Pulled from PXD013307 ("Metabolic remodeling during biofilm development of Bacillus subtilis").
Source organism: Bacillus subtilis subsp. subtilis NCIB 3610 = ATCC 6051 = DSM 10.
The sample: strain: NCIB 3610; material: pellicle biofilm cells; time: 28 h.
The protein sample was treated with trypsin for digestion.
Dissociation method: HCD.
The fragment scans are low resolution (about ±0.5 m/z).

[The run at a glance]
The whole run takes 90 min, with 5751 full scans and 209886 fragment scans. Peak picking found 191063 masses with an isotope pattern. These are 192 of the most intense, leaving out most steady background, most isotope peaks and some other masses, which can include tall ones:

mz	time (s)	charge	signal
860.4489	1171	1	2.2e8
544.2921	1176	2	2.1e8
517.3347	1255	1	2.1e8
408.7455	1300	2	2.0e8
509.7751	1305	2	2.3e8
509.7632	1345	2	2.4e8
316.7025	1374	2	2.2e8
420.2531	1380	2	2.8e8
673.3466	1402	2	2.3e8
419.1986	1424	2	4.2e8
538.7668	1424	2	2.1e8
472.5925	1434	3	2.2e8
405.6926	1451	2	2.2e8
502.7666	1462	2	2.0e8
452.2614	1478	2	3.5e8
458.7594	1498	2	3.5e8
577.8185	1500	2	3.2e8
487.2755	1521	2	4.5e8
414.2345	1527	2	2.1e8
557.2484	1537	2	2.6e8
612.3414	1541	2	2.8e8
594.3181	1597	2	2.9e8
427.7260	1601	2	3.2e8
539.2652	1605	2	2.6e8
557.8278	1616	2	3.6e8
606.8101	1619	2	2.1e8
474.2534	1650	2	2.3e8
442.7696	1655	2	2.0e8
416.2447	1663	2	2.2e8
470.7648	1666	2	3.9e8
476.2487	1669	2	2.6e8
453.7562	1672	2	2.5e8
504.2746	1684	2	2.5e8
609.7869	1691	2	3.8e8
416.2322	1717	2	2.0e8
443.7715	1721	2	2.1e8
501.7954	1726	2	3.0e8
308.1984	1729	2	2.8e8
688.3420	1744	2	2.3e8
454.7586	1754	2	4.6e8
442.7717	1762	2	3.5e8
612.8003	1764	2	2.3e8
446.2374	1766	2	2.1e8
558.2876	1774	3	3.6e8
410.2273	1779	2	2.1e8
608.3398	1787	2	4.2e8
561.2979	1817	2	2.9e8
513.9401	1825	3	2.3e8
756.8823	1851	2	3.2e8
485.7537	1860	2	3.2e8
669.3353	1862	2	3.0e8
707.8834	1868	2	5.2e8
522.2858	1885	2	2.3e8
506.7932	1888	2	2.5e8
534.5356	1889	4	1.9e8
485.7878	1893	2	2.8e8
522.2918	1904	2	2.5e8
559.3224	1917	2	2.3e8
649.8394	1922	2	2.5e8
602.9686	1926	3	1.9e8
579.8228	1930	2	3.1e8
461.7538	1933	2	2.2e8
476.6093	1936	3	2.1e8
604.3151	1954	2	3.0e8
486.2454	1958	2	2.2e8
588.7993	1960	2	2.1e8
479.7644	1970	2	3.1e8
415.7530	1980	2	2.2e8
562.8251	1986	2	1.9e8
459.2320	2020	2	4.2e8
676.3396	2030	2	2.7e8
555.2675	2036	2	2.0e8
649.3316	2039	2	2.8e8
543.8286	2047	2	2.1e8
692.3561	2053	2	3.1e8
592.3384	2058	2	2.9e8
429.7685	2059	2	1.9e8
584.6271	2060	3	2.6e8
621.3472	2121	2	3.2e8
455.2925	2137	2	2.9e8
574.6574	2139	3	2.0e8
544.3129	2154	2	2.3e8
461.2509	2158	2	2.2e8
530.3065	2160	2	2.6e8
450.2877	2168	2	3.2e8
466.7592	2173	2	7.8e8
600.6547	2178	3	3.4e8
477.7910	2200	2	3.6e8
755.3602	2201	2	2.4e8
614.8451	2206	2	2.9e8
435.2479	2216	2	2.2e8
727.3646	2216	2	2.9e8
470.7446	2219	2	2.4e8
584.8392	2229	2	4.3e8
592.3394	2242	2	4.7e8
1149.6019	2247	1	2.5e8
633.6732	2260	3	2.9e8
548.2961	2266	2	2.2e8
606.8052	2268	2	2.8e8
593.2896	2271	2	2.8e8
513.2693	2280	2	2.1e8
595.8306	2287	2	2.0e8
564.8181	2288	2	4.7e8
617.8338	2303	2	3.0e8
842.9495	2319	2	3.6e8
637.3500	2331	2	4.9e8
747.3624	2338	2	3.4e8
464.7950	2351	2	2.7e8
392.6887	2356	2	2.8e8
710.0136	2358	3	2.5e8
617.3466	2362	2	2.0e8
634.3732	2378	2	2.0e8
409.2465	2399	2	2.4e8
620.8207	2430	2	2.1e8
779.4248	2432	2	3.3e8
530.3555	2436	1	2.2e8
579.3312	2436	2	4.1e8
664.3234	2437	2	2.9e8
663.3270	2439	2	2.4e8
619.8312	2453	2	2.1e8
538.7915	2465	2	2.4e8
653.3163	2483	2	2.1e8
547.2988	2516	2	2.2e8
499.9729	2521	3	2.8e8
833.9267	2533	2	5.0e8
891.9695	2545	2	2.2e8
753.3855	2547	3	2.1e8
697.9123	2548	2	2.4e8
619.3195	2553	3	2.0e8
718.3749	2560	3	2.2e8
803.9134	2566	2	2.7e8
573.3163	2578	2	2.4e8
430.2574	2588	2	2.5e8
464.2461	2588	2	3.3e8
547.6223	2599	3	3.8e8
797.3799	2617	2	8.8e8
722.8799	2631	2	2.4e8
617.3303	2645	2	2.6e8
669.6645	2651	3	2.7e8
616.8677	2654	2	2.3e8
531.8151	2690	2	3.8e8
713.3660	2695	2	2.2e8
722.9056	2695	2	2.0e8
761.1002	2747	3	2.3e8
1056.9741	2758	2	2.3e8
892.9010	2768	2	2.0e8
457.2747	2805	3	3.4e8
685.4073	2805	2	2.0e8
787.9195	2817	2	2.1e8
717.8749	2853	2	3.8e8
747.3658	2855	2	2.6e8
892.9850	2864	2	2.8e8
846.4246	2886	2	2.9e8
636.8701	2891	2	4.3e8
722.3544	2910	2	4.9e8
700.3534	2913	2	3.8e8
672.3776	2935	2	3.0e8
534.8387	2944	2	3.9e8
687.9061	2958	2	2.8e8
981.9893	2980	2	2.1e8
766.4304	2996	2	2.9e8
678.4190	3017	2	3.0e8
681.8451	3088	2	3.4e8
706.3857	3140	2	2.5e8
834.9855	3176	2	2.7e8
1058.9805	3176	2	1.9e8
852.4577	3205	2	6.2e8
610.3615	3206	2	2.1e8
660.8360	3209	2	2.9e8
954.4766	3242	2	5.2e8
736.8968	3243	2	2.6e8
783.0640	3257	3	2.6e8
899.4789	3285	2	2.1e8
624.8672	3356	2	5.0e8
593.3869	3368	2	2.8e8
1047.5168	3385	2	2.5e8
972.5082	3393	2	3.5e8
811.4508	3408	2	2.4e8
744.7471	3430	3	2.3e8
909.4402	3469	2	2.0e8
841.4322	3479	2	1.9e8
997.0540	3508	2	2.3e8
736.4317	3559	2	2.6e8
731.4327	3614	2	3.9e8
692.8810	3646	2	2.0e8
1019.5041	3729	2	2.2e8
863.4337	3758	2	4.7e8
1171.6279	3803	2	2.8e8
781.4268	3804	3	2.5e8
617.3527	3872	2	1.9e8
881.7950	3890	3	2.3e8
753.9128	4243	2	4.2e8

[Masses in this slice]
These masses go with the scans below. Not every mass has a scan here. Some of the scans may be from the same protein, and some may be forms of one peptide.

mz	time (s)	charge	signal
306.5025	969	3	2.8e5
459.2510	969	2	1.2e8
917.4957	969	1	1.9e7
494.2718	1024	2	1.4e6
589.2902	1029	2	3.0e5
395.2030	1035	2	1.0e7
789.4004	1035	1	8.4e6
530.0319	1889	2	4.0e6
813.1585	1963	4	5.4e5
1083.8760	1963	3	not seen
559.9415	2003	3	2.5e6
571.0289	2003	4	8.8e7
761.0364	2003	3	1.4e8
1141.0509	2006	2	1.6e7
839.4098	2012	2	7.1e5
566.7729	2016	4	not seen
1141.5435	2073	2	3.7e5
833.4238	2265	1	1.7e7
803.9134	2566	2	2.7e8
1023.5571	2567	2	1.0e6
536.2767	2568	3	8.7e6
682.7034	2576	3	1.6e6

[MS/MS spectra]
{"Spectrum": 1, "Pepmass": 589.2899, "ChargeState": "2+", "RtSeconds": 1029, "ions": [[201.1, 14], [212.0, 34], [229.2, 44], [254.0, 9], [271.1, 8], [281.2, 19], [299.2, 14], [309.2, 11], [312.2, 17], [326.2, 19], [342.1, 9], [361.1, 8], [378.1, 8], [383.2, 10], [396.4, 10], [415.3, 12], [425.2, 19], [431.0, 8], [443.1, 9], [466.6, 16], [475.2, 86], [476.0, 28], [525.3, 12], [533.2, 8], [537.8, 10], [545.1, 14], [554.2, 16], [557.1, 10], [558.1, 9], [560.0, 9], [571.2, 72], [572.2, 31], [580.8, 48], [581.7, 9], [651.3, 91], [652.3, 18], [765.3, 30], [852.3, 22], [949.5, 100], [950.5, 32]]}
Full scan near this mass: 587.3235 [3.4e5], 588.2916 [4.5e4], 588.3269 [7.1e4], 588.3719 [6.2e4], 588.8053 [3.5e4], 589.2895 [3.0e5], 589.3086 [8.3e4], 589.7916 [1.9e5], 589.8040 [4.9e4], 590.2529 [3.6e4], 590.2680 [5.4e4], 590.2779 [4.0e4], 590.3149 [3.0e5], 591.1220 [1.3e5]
Candidates:
1. NNPSNPEIHR 0.99
From: Cysteine synthase (cysK, P37887)
Interpreted peaks:
| m/z | ion |
|---|---|
| 201.1 | a2 |
| 212.0 | b2-NH3 |
| 229.2 | b2 |
| 309.2 | b3-NH3 |
| 312.2 | y2 |
| 326.2 | b3 or y5 2+ |
| 383.2 | y6 2+ |
| 425.2 | y3 |
| 475.2 | y8 2+ |
| 554.2 | y4 |
| 651.3 | y5 |
| 652.3 | y5 isotope |
| 765.3 | y6 |
| 852.3 | y7 |
| 949.5 | y8 |
| 950.5 | y8 isotope |

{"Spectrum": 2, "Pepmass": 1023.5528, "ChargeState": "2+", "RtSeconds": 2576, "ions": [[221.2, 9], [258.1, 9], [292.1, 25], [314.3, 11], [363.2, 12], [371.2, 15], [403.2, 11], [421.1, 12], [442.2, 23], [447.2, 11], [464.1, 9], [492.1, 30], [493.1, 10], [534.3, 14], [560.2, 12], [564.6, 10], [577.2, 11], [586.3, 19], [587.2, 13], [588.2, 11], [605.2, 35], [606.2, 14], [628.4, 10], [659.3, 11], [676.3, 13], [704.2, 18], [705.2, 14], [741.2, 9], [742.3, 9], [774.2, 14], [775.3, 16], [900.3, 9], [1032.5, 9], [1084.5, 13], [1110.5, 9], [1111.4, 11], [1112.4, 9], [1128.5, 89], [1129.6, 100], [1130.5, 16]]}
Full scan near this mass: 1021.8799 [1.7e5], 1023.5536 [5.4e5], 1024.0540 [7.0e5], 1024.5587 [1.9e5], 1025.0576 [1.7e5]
Candidates:
1. AYGAELVLTPGAEGMK[Butyryl]GAIK 0.35
From: Cysteine synthase (cysK, P37887), if the peptide is right
Interpreted peaks:
| m/z | ion |
|---|---|
| 292.1 | b3 |
| 363.2 | b4 |
| 371.2 | y4-NH3 |
| 464.1 | a5 |
| 492.1 | b5 |
| 493.1 | b5 isotope |
| 577.2 | a6 |
| 586.3 | y5 |
| 605.2 | b6 |
| 606.2 | b6 isotope |
| 676.3 | a7 |
| 704.2 | b7 |
| 774.2 | y7 |
| 900.3 | b9-H2O |
| 1110.5 | y11-H2O |
| 1111.4 | y11-NH3 |
| 1112.4 | y11-NH3 isotope |
| 1128.5 | y11 |

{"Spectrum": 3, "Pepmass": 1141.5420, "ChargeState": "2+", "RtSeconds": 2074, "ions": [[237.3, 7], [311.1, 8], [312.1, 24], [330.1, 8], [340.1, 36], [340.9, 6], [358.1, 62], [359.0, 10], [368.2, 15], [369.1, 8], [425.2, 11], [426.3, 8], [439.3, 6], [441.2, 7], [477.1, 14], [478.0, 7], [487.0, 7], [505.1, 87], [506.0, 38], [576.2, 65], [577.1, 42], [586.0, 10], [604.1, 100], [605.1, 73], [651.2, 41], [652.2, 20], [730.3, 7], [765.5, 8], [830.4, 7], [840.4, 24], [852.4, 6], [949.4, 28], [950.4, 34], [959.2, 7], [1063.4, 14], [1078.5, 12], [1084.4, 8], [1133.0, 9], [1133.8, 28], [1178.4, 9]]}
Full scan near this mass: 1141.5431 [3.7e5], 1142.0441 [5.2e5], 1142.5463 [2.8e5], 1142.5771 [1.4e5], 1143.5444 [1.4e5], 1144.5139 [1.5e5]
Relative to scan 1, this peptide measures about 1104.50 Da heavier. Shared peaks include that scan's y2, y3, y5, y7 and y8.
Candidates:
1. HGYFVPQQFN[Deamidated]NPSNPEIHR 0.50
2. HGYFVPQ[Deamidated]QFNNPSNPEIHR 0.35
3. HGYFVPQQ[Deamidated]FNNPSNPEIHR 0.10
The doubt is over which residue is modified.
From: Cysteine synthase (cysK, P37887)
Interpreted peaks under the best match:
| m/z | ion |
|---|---|
| 312.1 | y2 |
| 330.1 | a3 |
| 340.1 | b3-H2O |
| 358.1 | b3 |
| 359.0 | b3 isotope |
| 425.2 | y3 |
| 477.1 | a4 |
| 487.0 | b4-H2O |
| 505.1 | b4 |
| 506.0 | b4 isotope |
| 576.2 | a5 |
| 586.0 | b5-H2O |
| 604.1 | b5 |
| 651.2 | y5 |
| 652.2 | y5 isotope |
| 840.4 | y14 2+ |
| 852.4 | y7 |
| 949.4 | y8 |
| 1063.4 | y9 |
| 1178.4 | y10 |

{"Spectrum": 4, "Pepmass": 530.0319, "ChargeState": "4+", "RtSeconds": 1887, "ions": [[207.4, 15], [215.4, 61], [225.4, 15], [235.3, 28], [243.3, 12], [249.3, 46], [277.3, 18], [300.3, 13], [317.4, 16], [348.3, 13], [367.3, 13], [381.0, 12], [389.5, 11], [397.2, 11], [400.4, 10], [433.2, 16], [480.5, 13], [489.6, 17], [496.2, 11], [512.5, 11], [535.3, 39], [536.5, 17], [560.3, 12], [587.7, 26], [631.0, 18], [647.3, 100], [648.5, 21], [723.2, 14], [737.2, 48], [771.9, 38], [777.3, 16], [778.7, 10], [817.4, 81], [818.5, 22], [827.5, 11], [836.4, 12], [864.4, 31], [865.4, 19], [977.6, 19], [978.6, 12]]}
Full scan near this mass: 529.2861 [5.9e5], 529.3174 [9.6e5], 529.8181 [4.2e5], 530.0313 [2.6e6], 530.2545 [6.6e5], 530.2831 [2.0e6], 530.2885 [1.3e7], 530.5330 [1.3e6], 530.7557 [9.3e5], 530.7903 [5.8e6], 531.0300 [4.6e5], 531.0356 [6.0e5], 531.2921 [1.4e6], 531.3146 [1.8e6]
Candidates:
1. IYAVEPS[Dehydrated]DSPVLSGGKPGPHK 0.35
2. IYAVEPSD[Dehydrated]SPVLSGGKPGPHK 0.35
3. IYAVEPSDS[Dehydrated]PVLSGGKPGPHK 0.10
The doubt is over which residue is modified.
From: Cysteine synthase (cysK, P37887)
Interpreted peaks under the best match:
| m/z | ion |
|---|---|
| 249.3 | a2 |
| 277.3 | b2 |
| 348.3 | b3 |
| 489.6 | y10 2+ |
| 535.3 | y5 |
| 587.7 | y12 2+ |
| 631.0 | y13 2+ |
| 723.2 | y15 2+ |
| 771.9 | y16 2+ |
| 777.3 | y8 |
| 836.4 | y17 2+ |
| 864.4 | y9 |
| 865.4 | y9 isotope |
| 977.6 | y10 |
| 978.6 | y10 isotope |

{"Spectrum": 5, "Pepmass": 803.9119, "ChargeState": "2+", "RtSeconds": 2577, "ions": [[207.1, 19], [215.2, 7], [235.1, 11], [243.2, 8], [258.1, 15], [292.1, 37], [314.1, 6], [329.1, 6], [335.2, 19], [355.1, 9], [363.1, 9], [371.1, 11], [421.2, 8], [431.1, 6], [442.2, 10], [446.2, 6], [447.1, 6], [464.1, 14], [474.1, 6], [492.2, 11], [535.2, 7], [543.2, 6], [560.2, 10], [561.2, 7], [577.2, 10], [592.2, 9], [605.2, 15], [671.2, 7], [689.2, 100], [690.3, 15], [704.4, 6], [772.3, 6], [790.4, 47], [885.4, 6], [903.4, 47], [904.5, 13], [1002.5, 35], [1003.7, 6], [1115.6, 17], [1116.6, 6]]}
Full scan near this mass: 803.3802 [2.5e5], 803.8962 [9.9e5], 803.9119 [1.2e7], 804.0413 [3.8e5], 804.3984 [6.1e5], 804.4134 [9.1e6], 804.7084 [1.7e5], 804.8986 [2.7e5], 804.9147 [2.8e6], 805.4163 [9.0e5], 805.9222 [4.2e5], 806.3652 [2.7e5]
Candidates:
1. AYGAELVLTPGAEGMK 0.99
From: Cysteine synthase (cysK, P37887)
Interpreted peaks:
| m/z | ion |
|---|---|
| 207.1 | a2 |
| 235.1 | b2 |
| 292.1 | b3 |
| 335.2 | y3 |
| 363.1 | b4 |
| 446.2 | y4-H2O |
| 447.1 | y4-NH3 |
| 464.1 | y4 or a5 |
| 474.1 | b5-H2O |
| 492.2 | b5 |
| 535.2 | y5 |
| 577.2 | a6 |
| 592.2 | y6 |
| 605.2 | b6 |
| 671.2 | y7-H2O |
| 689.2 | y7 |
| 690.3 | y7 isotope |
| 704.4 | b7 |
| 772.3 | y8-H2O |
| 790.4 | y8 |
| 885.4 | y9-H2O |
| 903.4 | y9 |
| 904.5 | y9 isotope |
| 1002.5 | y10 |
| 1003.7 | y10 isotope |
| 1115.6 | y11 |
| 1116.6 | y11 isotope |

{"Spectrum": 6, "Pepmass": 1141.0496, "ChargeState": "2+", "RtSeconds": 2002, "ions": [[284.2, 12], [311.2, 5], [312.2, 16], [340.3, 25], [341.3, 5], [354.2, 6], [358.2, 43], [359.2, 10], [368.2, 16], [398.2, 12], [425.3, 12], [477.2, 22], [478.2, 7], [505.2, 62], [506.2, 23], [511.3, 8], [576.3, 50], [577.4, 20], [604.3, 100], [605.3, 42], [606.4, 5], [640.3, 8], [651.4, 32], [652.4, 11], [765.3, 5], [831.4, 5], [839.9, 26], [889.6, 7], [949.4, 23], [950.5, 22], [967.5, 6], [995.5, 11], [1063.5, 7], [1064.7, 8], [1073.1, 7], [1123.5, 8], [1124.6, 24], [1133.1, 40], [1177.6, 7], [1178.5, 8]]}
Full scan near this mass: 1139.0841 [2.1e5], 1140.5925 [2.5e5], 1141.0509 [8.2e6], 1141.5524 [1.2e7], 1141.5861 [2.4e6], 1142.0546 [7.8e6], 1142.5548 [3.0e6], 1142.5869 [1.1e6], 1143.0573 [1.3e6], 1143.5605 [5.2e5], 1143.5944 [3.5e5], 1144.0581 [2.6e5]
Against scan 1, this peptide measures about 1103.52 Da heavier. Recurring here: scan 1's y2, y3, y5, y6 and y8.
Candidates:
1. HGYFVPQQFNNPSNPEIHR 0.99
From: Cysteine synthase (cysK, P37887)
Interpreted peaks:
| m/z | ion |
|---|---|
| 312.2 | y2 |
| 340.3 | b3-H2O |
| 358.2 | b3 |
| 359.2 | b3 isotope |
| 425.3 | y3 |
| 477.2 | a4 |
| 505.2 | b4 |
| 506.2 | b4 isotope |
| 576.3 | a5 |
| 604.3 | b5 |
| 605.3 | b5 isotope |
| 651.4 | y5 |
| 652.4 | y5 isotope |
| 765.3 | y6 |
| 949.4 | y8 |
| 1063.5 | y9 |
| 1177.6 | y10 |

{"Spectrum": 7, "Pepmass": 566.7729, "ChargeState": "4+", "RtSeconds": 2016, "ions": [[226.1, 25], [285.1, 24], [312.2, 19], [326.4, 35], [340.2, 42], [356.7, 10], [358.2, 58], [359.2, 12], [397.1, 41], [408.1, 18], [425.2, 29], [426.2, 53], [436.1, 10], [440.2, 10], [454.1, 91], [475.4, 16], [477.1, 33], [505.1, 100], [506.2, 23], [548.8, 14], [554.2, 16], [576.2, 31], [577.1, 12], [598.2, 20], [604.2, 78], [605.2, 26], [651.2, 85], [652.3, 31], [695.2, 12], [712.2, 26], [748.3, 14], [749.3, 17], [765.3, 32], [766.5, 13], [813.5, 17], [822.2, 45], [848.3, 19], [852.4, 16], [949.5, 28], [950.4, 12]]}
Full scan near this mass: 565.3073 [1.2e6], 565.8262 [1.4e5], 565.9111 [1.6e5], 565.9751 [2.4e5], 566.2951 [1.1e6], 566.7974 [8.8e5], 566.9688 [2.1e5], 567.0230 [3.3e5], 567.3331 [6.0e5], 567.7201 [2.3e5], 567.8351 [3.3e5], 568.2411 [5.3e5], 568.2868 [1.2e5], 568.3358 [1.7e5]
Candidates:
1. HGYFVPQQFN[Ammonia-loss]NPSNPEIHR 0.25
2. HGYFVPQQFNN[Ammonia-loss]PSNPEIHR 0.25
3. HGYFVPQ[Ammonia-loss]QFNNPSNPEIHR 0.10
4. HGYFVPQQ[Ammonia-loss]FNNPSNPEIHR 0.10
The doubt is over which residue is modified.
From: Cysteine synthase (cysK, P37887), if the peptide is right
Interpreted peaks under the best match:
| m/z | ion |
|---|---|
| 312.2 | y2 |
| 326.4 | y5 2+ |
| 358.2 | b3 |
| 359.2 | b3 isotope |
| 408.1 | y3-NH3 |
| 425.2 | y3 |
| 475.4 | y8 2+ |
| 505.1 | b4 |
| 506.2 | b4 isotope |
| 554.2 | y4 |
| 604.2 | b5 |
| 605.2 | b5 isotope |
| 651.2 | y5 |
| 652.3 | y5 isotope |
| 748.3 | y6-NH3 |
| 765.3 | y6 |
| 852.4 | y7 |
| 949.5 | y8 |
| 950.4 | y8 isotope |

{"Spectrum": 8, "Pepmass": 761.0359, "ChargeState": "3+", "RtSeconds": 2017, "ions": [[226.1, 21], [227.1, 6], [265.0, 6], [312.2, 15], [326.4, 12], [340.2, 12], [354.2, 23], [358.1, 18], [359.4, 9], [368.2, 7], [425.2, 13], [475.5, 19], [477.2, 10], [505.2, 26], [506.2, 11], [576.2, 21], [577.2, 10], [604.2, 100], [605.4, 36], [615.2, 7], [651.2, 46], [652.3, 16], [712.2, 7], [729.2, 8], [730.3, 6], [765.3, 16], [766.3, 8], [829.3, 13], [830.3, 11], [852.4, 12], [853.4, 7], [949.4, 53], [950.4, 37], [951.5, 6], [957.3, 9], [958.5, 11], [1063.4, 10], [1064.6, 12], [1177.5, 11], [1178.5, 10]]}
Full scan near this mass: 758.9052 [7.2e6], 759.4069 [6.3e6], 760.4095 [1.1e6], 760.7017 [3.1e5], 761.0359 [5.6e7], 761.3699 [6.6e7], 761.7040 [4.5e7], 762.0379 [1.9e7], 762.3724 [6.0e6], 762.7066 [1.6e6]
The same neutral mass as scan 6, in a different charge state and at about the same time. The peaks in common include scan 6's b5, y2, y3, y5, y6, y8, y9 and y10.
Candidates:
1. HGYFVPQQFNNPSNPEIHR 0.99
From: Cysteine synthase (cysK, P37887)
Interpreted peaks:
| m/z | ion |
|---|---|
| 312.2 | y2 |
| 340.2 | b3-H2O |
| 358.1 | b3 |
| 425.2 | y3 |
| 475.5 | y8 2+ |
| 477.2 | a4 |
| 505.2 | b4 |
| 506.2 | b4 isotope |
| 576.2 | a5 |
| 604.2 | b5 |
| 605.4 | b5 isotope |
| 651.2 | y5 |
| 652.3 | y5 isotope |
| 765.3 | y6 |
| 766.3 | y6 isotope |
| 829.3 | b7 |
| 852.4 | y7 |
| 853.4 | y7 isotope |
| 949.4 | y8 |
| 950.4 | y8 isotope |
| 957.3 | b8 |
| 1063.4 | y9 |
| 1177.5 | y10 |
| 1178.5 | y10 isotope |

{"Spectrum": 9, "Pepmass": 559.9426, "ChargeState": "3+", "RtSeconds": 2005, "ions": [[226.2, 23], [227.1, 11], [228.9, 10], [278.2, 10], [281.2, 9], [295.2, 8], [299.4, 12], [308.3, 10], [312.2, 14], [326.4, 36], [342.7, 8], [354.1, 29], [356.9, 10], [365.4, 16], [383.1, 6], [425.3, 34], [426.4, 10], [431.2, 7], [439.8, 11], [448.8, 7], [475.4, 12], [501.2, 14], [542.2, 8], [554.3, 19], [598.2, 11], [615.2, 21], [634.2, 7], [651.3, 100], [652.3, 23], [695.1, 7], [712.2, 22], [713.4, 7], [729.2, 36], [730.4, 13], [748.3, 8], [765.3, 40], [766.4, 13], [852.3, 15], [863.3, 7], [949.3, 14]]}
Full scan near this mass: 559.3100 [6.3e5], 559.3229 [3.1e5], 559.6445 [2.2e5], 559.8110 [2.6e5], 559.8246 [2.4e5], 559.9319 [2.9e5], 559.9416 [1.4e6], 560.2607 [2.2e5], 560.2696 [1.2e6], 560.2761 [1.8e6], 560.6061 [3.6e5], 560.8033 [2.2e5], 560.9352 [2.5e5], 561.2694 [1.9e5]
Against scan 1, the neutral mass is about 500.24 Da heavier. The peaks in common include that scan's y3, y4, y5, y6, y6 2+, y7, y8 and y8 2+. Moved by the same mass: scan 1's b2 to 729.2 (b6 here).
Candidates:
1. PQQFNNPSNPEIHR 0.99
From: Cysteine synthase (cysK, P37887)
Interpreted peaks:
| m/z | ion |
|---|---|
| 226.2 | b2 |
| 295.2 | y2-NH3 |
| 308.3 | b5 2+ |
| 312.2 | y2 |
| 326.4 | y5 2+ or a3 |
| 354.1 | b3 |
| 383.1 | y6 2+ |
| 425.3 | y3 |
| 426.4 | y3 isotope |
| 475.4 | y8 2+ |
| 501.2 | b4 |
| 554.3 | y4 |
| 598.2 | b5-NH3 |
| 615.2 | b5 |
| 634.2 | y5-NH3 |
| 651.3 | y5 |
| 652.3 | y5 isotope |
| 712.2 | b6-NH3 |
| 713.4 | b6-NH3 isotope |
| 729.2 | b6 |
| 730.4 | b6 isotope |
| 748.3 | y6-NH3 |
| 765.3 | y6 |
| 766.4 | y6 isotope |
| 852.3 | y7 |
| 949.3 | y8 |

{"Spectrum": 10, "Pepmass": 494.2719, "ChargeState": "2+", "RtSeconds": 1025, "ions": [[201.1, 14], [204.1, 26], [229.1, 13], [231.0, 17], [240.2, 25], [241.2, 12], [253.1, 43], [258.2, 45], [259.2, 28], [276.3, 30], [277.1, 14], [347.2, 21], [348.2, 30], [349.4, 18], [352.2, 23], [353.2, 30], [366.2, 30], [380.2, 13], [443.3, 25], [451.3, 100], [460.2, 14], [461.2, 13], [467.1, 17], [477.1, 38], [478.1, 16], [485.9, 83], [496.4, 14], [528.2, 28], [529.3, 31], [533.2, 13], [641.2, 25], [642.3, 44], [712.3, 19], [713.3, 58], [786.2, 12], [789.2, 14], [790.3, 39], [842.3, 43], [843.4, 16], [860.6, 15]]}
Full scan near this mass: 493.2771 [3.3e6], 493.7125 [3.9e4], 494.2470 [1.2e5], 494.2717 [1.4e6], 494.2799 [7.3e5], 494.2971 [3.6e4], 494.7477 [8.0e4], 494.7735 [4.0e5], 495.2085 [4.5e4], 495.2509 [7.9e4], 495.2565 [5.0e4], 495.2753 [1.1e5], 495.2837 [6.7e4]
Candidates:
1. K[Butyryl]AEELAEK 0.90
From: Cysteine synthase (cysK, P37887)
Interpreted peaks:
| m/z | ion |
|---|---|
| 253.1 | b2-NH3 |
| 276.3 | y2 |
| 347.2 | y3 |
| 443.3 | y4-NH3 |
| 460.2 | y4 |
| 528.2 | b4 |
| 641.2 | b5 |
| 712.3 | b6 |
| 789.2 | y7 |

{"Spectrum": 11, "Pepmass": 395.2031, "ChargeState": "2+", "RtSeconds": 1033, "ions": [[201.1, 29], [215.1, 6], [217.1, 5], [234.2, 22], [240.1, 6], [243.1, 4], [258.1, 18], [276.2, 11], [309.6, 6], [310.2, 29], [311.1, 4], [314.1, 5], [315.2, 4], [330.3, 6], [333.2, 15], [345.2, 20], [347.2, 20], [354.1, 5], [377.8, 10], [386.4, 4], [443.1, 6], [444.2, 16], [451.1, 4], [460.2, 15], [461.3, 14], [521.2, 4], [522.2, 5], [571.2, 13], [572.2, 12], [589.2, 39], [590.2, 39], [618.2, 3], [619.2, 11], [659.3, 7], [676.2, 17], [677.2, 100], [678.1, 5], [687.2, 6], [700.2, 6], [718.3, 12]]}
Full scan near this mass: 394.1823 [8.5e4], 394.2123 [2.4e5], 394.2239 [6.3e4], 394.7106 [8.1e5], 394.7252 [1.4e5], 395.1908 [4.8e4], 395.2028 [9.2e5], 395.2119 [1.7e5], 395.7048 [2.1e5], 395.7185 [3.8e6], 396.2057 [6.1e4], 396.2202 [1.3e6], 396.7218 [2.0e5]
Relative to scan 10, this peptide measures about 198.14 Da lighter. The peaks in common include scan 10's y2, y3 and y4. Shifted by that mass: scan 10's b5 to 443.1 (b4 here).
Candidates:
1. AEELAEK 0.98
From: Cysteine synthase (cysK, P37887)
Interpreted peaks:
| m/z | ion |
|---|---|
| 201.1 | b2 |
| 258.1 | y2-H2O |
| 276.2 | y2 |
| 347.2 | y3 |
| 443.1 | b4 |
| 460.2 | y4 |
| 589.2 | y5 |
| 718.3 | y6 |

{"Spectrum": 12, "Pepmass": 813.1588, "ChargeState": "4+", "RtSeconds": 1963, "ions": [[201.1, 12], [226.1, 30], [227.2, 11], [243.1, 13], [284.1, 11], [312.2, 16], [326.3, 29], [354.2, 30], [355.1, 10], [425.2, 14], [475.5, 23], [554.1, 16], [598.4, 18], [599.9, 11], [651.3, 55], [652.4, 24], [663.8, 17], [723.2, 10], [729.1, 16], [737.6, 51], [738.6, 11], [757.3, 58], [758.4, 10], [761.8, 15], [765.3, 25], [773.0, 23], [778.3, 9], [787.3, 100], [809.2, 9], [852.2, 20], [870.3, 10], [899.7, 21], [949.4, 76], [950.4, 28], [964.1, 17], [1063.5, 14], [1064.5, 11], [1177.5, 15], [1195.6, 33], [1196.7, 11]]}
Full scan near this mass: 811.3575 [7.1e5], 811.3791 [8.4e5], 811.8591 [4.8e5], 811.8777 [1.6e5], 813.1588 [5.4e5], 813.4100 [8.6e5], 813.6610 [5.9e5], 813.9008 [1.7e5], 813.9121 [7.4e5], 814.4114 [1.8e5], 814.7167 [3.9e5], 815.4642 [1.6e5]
Candidates:
1. KAEELAEK[Butyryl]HGYFVPQQFNNPSNPEIHR 0.45
2. K[Butyryl]AEELAEKHGYFVPQQFNNPSNPEIHR 0.35
The doubt is over which residue is modified.
From: Cysteine synthase (cysK, P37887), if the peptide is right
Interpreted peaks under the best match:
| m/z | ion |
|---|---|
| 312.2 | y2 |
| 326.3 | y5 2+ |
| 425.2 | y3 |
| 599.9 | b15 3+ |
| 651.3 | y5 |
| 652.4 | y5 isotope |
| 663.8 | b11 2+ |
| 737.6 | b12 2+ |
| 765.3 | y6 |
| 778.3 | b13-NH3 2+ or b13-H2O 2+ |
| 787.3 | b13 2+ |
| 870.3 | y21 3+ |
| 899.7 | b15 2+ or b23 3+ |
| 949.4 | y8 |
| 950.4 | y8 isotope |
| 1063.5 | y9 |
| 1064.5 | y9 isotope |
| 1177.5 | y10 |

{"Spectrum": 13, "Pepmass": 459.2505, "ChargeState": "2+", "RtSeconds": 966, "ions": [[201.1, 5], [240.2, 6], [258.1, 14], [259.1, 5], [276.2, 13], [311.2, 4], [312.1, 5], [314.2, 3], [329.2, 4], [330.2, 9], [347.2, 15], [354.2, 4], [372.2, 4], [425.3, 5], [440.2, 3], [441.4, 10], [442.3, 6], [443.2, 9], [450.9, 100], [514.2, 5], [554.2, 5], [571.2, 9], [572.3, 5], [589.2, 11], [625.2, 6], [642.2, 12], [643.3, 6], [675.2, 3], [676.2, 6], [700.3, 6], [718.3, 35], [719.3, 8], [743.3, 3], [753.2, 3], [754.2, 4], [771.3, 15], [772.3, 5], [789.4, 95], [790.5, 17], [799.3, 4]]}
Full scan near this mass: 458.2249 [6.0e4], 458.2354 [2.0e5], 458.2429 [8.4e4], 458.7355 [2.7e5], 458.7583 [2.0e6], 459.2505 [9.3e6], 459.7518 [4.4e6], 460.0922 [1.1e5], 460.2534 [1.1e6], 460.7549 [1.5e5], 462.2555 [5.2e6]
Compared with scan 10, the neutral mass is about 70.04 Da lighter. Shared peaks include that scan's y2, y3 and y7. Moved by the same mass: that scan's b5 to 571.2, b6 to 642.2.
Candidates:
1. KAEELAEK 0.99
From: Cysteine synthase (cysK, P37887)
Interpreted peaks:
| m/z | ion |
|---|---|
| 258.1 | y2-H2O |
| 276.2 | y2 |
| 311.2 | b3-H2O |
| 312.1 | b3-NH3 |
| 347.2 | y3 |
| 440.2 | b4-H2O |
| 443.2 | y4-NH3 |
| 554.2 | b5-NH3 |
| 571.2 | b5 |
| 589.2 | y5 |
| 625.2 | b6-NH3 |
| 642.2 | b6 |
| 643.3 | b6 isotope |
| 700.3 | y6-H2O |
| 718.3 | y6 |
| 719.3 | y6 isotope |
| 743.3 | a7 |
| 753.2 | b7-H2O |
| 754.2 | b7-NH3 |
| 771.3 | b7 |
| 789.4 | y7 |
| 790.5 | y7 isotope |

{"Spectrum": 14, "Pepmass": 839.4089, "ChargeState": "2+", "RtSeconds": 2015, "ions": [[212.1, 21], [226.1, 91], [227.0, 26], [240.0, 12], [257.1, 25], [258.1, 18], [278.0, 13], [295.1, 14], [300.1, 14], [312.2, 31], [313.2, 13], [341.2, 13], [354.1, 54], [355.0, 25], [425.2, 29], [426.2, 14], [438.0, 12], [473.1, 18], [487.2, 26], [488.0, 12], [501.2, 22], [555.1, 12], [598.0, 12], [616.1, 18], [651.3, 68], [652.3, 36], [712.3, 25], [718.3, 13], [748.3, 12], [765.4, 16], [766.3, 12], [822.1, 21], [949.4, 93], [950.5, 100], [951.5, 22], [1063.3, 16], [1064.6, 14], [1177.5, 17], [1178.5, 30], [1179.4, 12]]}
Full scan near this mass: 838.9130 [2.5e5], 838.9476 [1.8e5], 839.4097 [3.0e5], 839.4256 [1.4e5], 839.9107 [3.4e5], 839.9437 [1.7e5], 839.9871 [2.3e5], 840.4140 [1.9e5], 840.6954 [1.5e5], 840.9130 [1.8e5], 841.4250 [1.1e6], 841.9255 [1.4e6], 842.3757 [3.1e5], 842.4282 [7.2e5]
Same neutral mass as scan 9, at another charge and at about the same time. Shared peaks include scan 9's b2, b3, b4, y2, y3, y5, y6 and y8.
Candidates:
1. PQQFNNPSNPEIHR 0.99
From: Cysteine synthase (cysK, P37887)
Interpreted peaks:
| m/z | ion |
|---|---|
| 226.1 | b2 |
| 295.1 | y2-NH3 |
| 312.2 | y2 |
| 354.1 | b3 |
| 425.2 | y3 |
| 473.1 | a4 |
| 501.2 | b4 |
| 651.3 | y5 |
| 652.3 | y5 isotope |
| 712.3 | b6-NH3 |
| 748.3 | y6-NH3 |
| 765.4 | y6 |
| 949.4 | y8 |
| 1177.5 | y10 |

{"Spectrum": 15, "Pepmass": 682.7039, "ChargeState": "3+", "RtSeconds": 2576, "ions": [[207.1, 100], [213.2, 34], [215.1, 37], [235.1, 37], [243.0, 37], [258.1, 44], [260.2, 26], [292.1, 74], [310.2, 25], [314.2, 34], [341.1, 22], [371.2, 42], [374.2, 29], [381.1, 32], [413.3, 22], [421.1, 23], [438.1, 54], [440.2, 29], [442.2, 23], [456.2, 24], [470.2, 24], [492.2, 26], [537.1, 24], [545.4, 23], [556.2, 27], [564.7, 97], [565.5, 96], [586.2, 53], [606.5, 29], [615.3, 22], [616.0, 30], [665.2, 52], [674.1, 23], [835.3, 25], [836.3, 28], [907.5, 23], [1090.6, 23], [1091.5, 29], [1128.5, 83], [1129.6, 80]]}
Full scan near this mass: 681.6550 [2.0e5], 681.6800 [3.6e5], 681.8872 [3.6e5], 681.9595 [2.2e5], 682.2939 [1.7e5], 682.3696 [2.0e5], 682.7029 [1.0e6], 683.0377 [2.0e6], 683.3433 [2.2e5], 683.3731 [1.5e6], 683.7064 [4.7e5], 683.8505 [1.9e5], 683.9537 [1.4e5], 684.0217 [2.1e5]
Candidates: no peptide assigned

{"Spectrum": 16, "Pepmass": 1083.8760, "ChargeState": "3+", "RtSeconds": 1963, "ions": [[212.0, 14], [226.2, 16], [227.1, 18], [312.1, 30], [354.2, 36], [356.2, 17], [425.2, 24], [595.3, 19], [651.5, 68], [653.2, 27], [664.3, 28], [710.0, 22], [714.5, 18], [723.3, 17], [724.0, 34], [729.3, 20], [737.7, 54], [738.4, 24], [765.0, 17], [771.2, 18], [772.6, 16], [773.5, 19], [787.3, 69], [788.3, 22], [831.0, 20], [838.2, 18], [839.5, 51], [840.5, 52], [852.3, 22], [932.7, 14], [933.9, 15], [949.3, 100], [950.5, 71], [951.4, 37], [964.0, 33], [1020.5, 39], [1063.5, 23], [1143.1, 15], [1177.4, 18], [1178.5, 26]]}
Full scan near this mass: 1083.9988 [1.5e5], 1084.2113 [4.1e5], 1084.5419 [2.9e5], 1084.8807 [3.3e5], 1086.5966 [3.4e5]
Compared with scan 8, this peptide measures about 968.52 Da heavier. Shared peaks include scan 8's y2, y3, y5, y7, y8, y9 and y10.
Candidates:
1. KAEELAEK[Butyryl]HGYFVPQQFNNPSNPEIHR 0.70
2. K[Butyryl]AEELAEKHGYFVPQQFNNPSNPEIHR 0.10
The doubt is over which residue is modified.
From: Cysteine synthase (cysK, P37887), if the peptide is right
Interpreted peaks under the best match:
| m/z | ion |
|---|---|
| 312.1 | y2 |
| 425.2 | y3 |
| 651.5 | y5 |
| 664.3 | b11 2+ |
| 737.7 | b12 2+ |
| 787.3 | b13 2+ |
| 839.5 | y14 2+ |
| 852.3 | y7 |
| 949.3 | y8 |
| 950.5 | y8 isotope |
| 964.0 | b16 2+ |
| 1063.5 | y9 |
| 1177.4 | y10 |

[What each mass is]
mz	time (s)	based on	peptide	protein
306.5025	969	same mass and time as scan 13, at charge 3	KAEELAEK	cysK
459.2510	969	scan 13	KAEELAEK	cysK
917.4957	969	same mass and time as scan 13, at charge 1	KAEELAEK	cysK
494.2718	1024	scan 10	K[Butyryl]AEELAEK	cysK
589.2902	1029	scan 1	NNPSNPEIHR	cysK
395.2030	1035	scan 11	AEELAEK	cysK
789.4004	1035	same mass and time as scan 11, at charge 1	AEELAEK	cysK
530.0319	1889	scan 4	IYAVEPS[Dehydrated]DSPVLSGGKPGPHK (site uncertain)	cysK
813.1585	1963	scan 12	KAEELAEK[Butyryl]HGYFVPQQFNNPSNPEIHR (only a guess)	cysK, if the peptide is right
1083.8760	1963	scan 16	KAEELAEK[Butyryl]HGYFVPQQFNNPSNPEIHR (uncertain)	cysK, if the peptide is right
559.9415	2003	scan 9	PQQFNNPSNPEIHR	cysK
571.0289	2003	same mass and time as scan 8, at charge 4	HGYFVPQQFNNPSNPEIHR	cysK
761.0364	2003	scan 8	HGYFVPQQFNNPSNPEIHR	cysK
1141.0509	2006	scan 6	HGYFVPQQFNNPSNPEIHR	cysK
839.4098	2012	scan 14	PQQFNNPSNPEIHR	cysK
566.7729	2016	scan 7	HGYFVPQQFN[Ammonia-loss]NPSNPEIHR (only a guess)	cysK, if the peptide is right
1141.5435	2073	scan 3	HGYFVPQQFN[Deamidated]NPSNPEIHR (site uncertain)	cysK
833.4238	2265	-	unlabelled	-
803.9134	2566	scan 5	AYGAELVLTPGAEGMK	cysK
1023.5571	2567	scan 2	AYGAELVLTPGAEGMK[Butyryl]GAIK (only a guess)	cysK, if the peptide is right
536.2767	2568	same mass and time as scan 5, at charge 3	AYGAELVLTPGAEGMK	cysK
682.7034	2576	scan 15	unlabelled	-

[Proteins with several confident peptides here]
- Scans 1, 3, 4, 5, 6, 8, 9, 10, 11, 13 and 14: 7 peptides of Cysteine synthase (cysK, P37887). These scans cover residues 109-124, 129-155 and 200-220 of its 308 residues. Scans 2, 7, 12 and 16 may belong here too.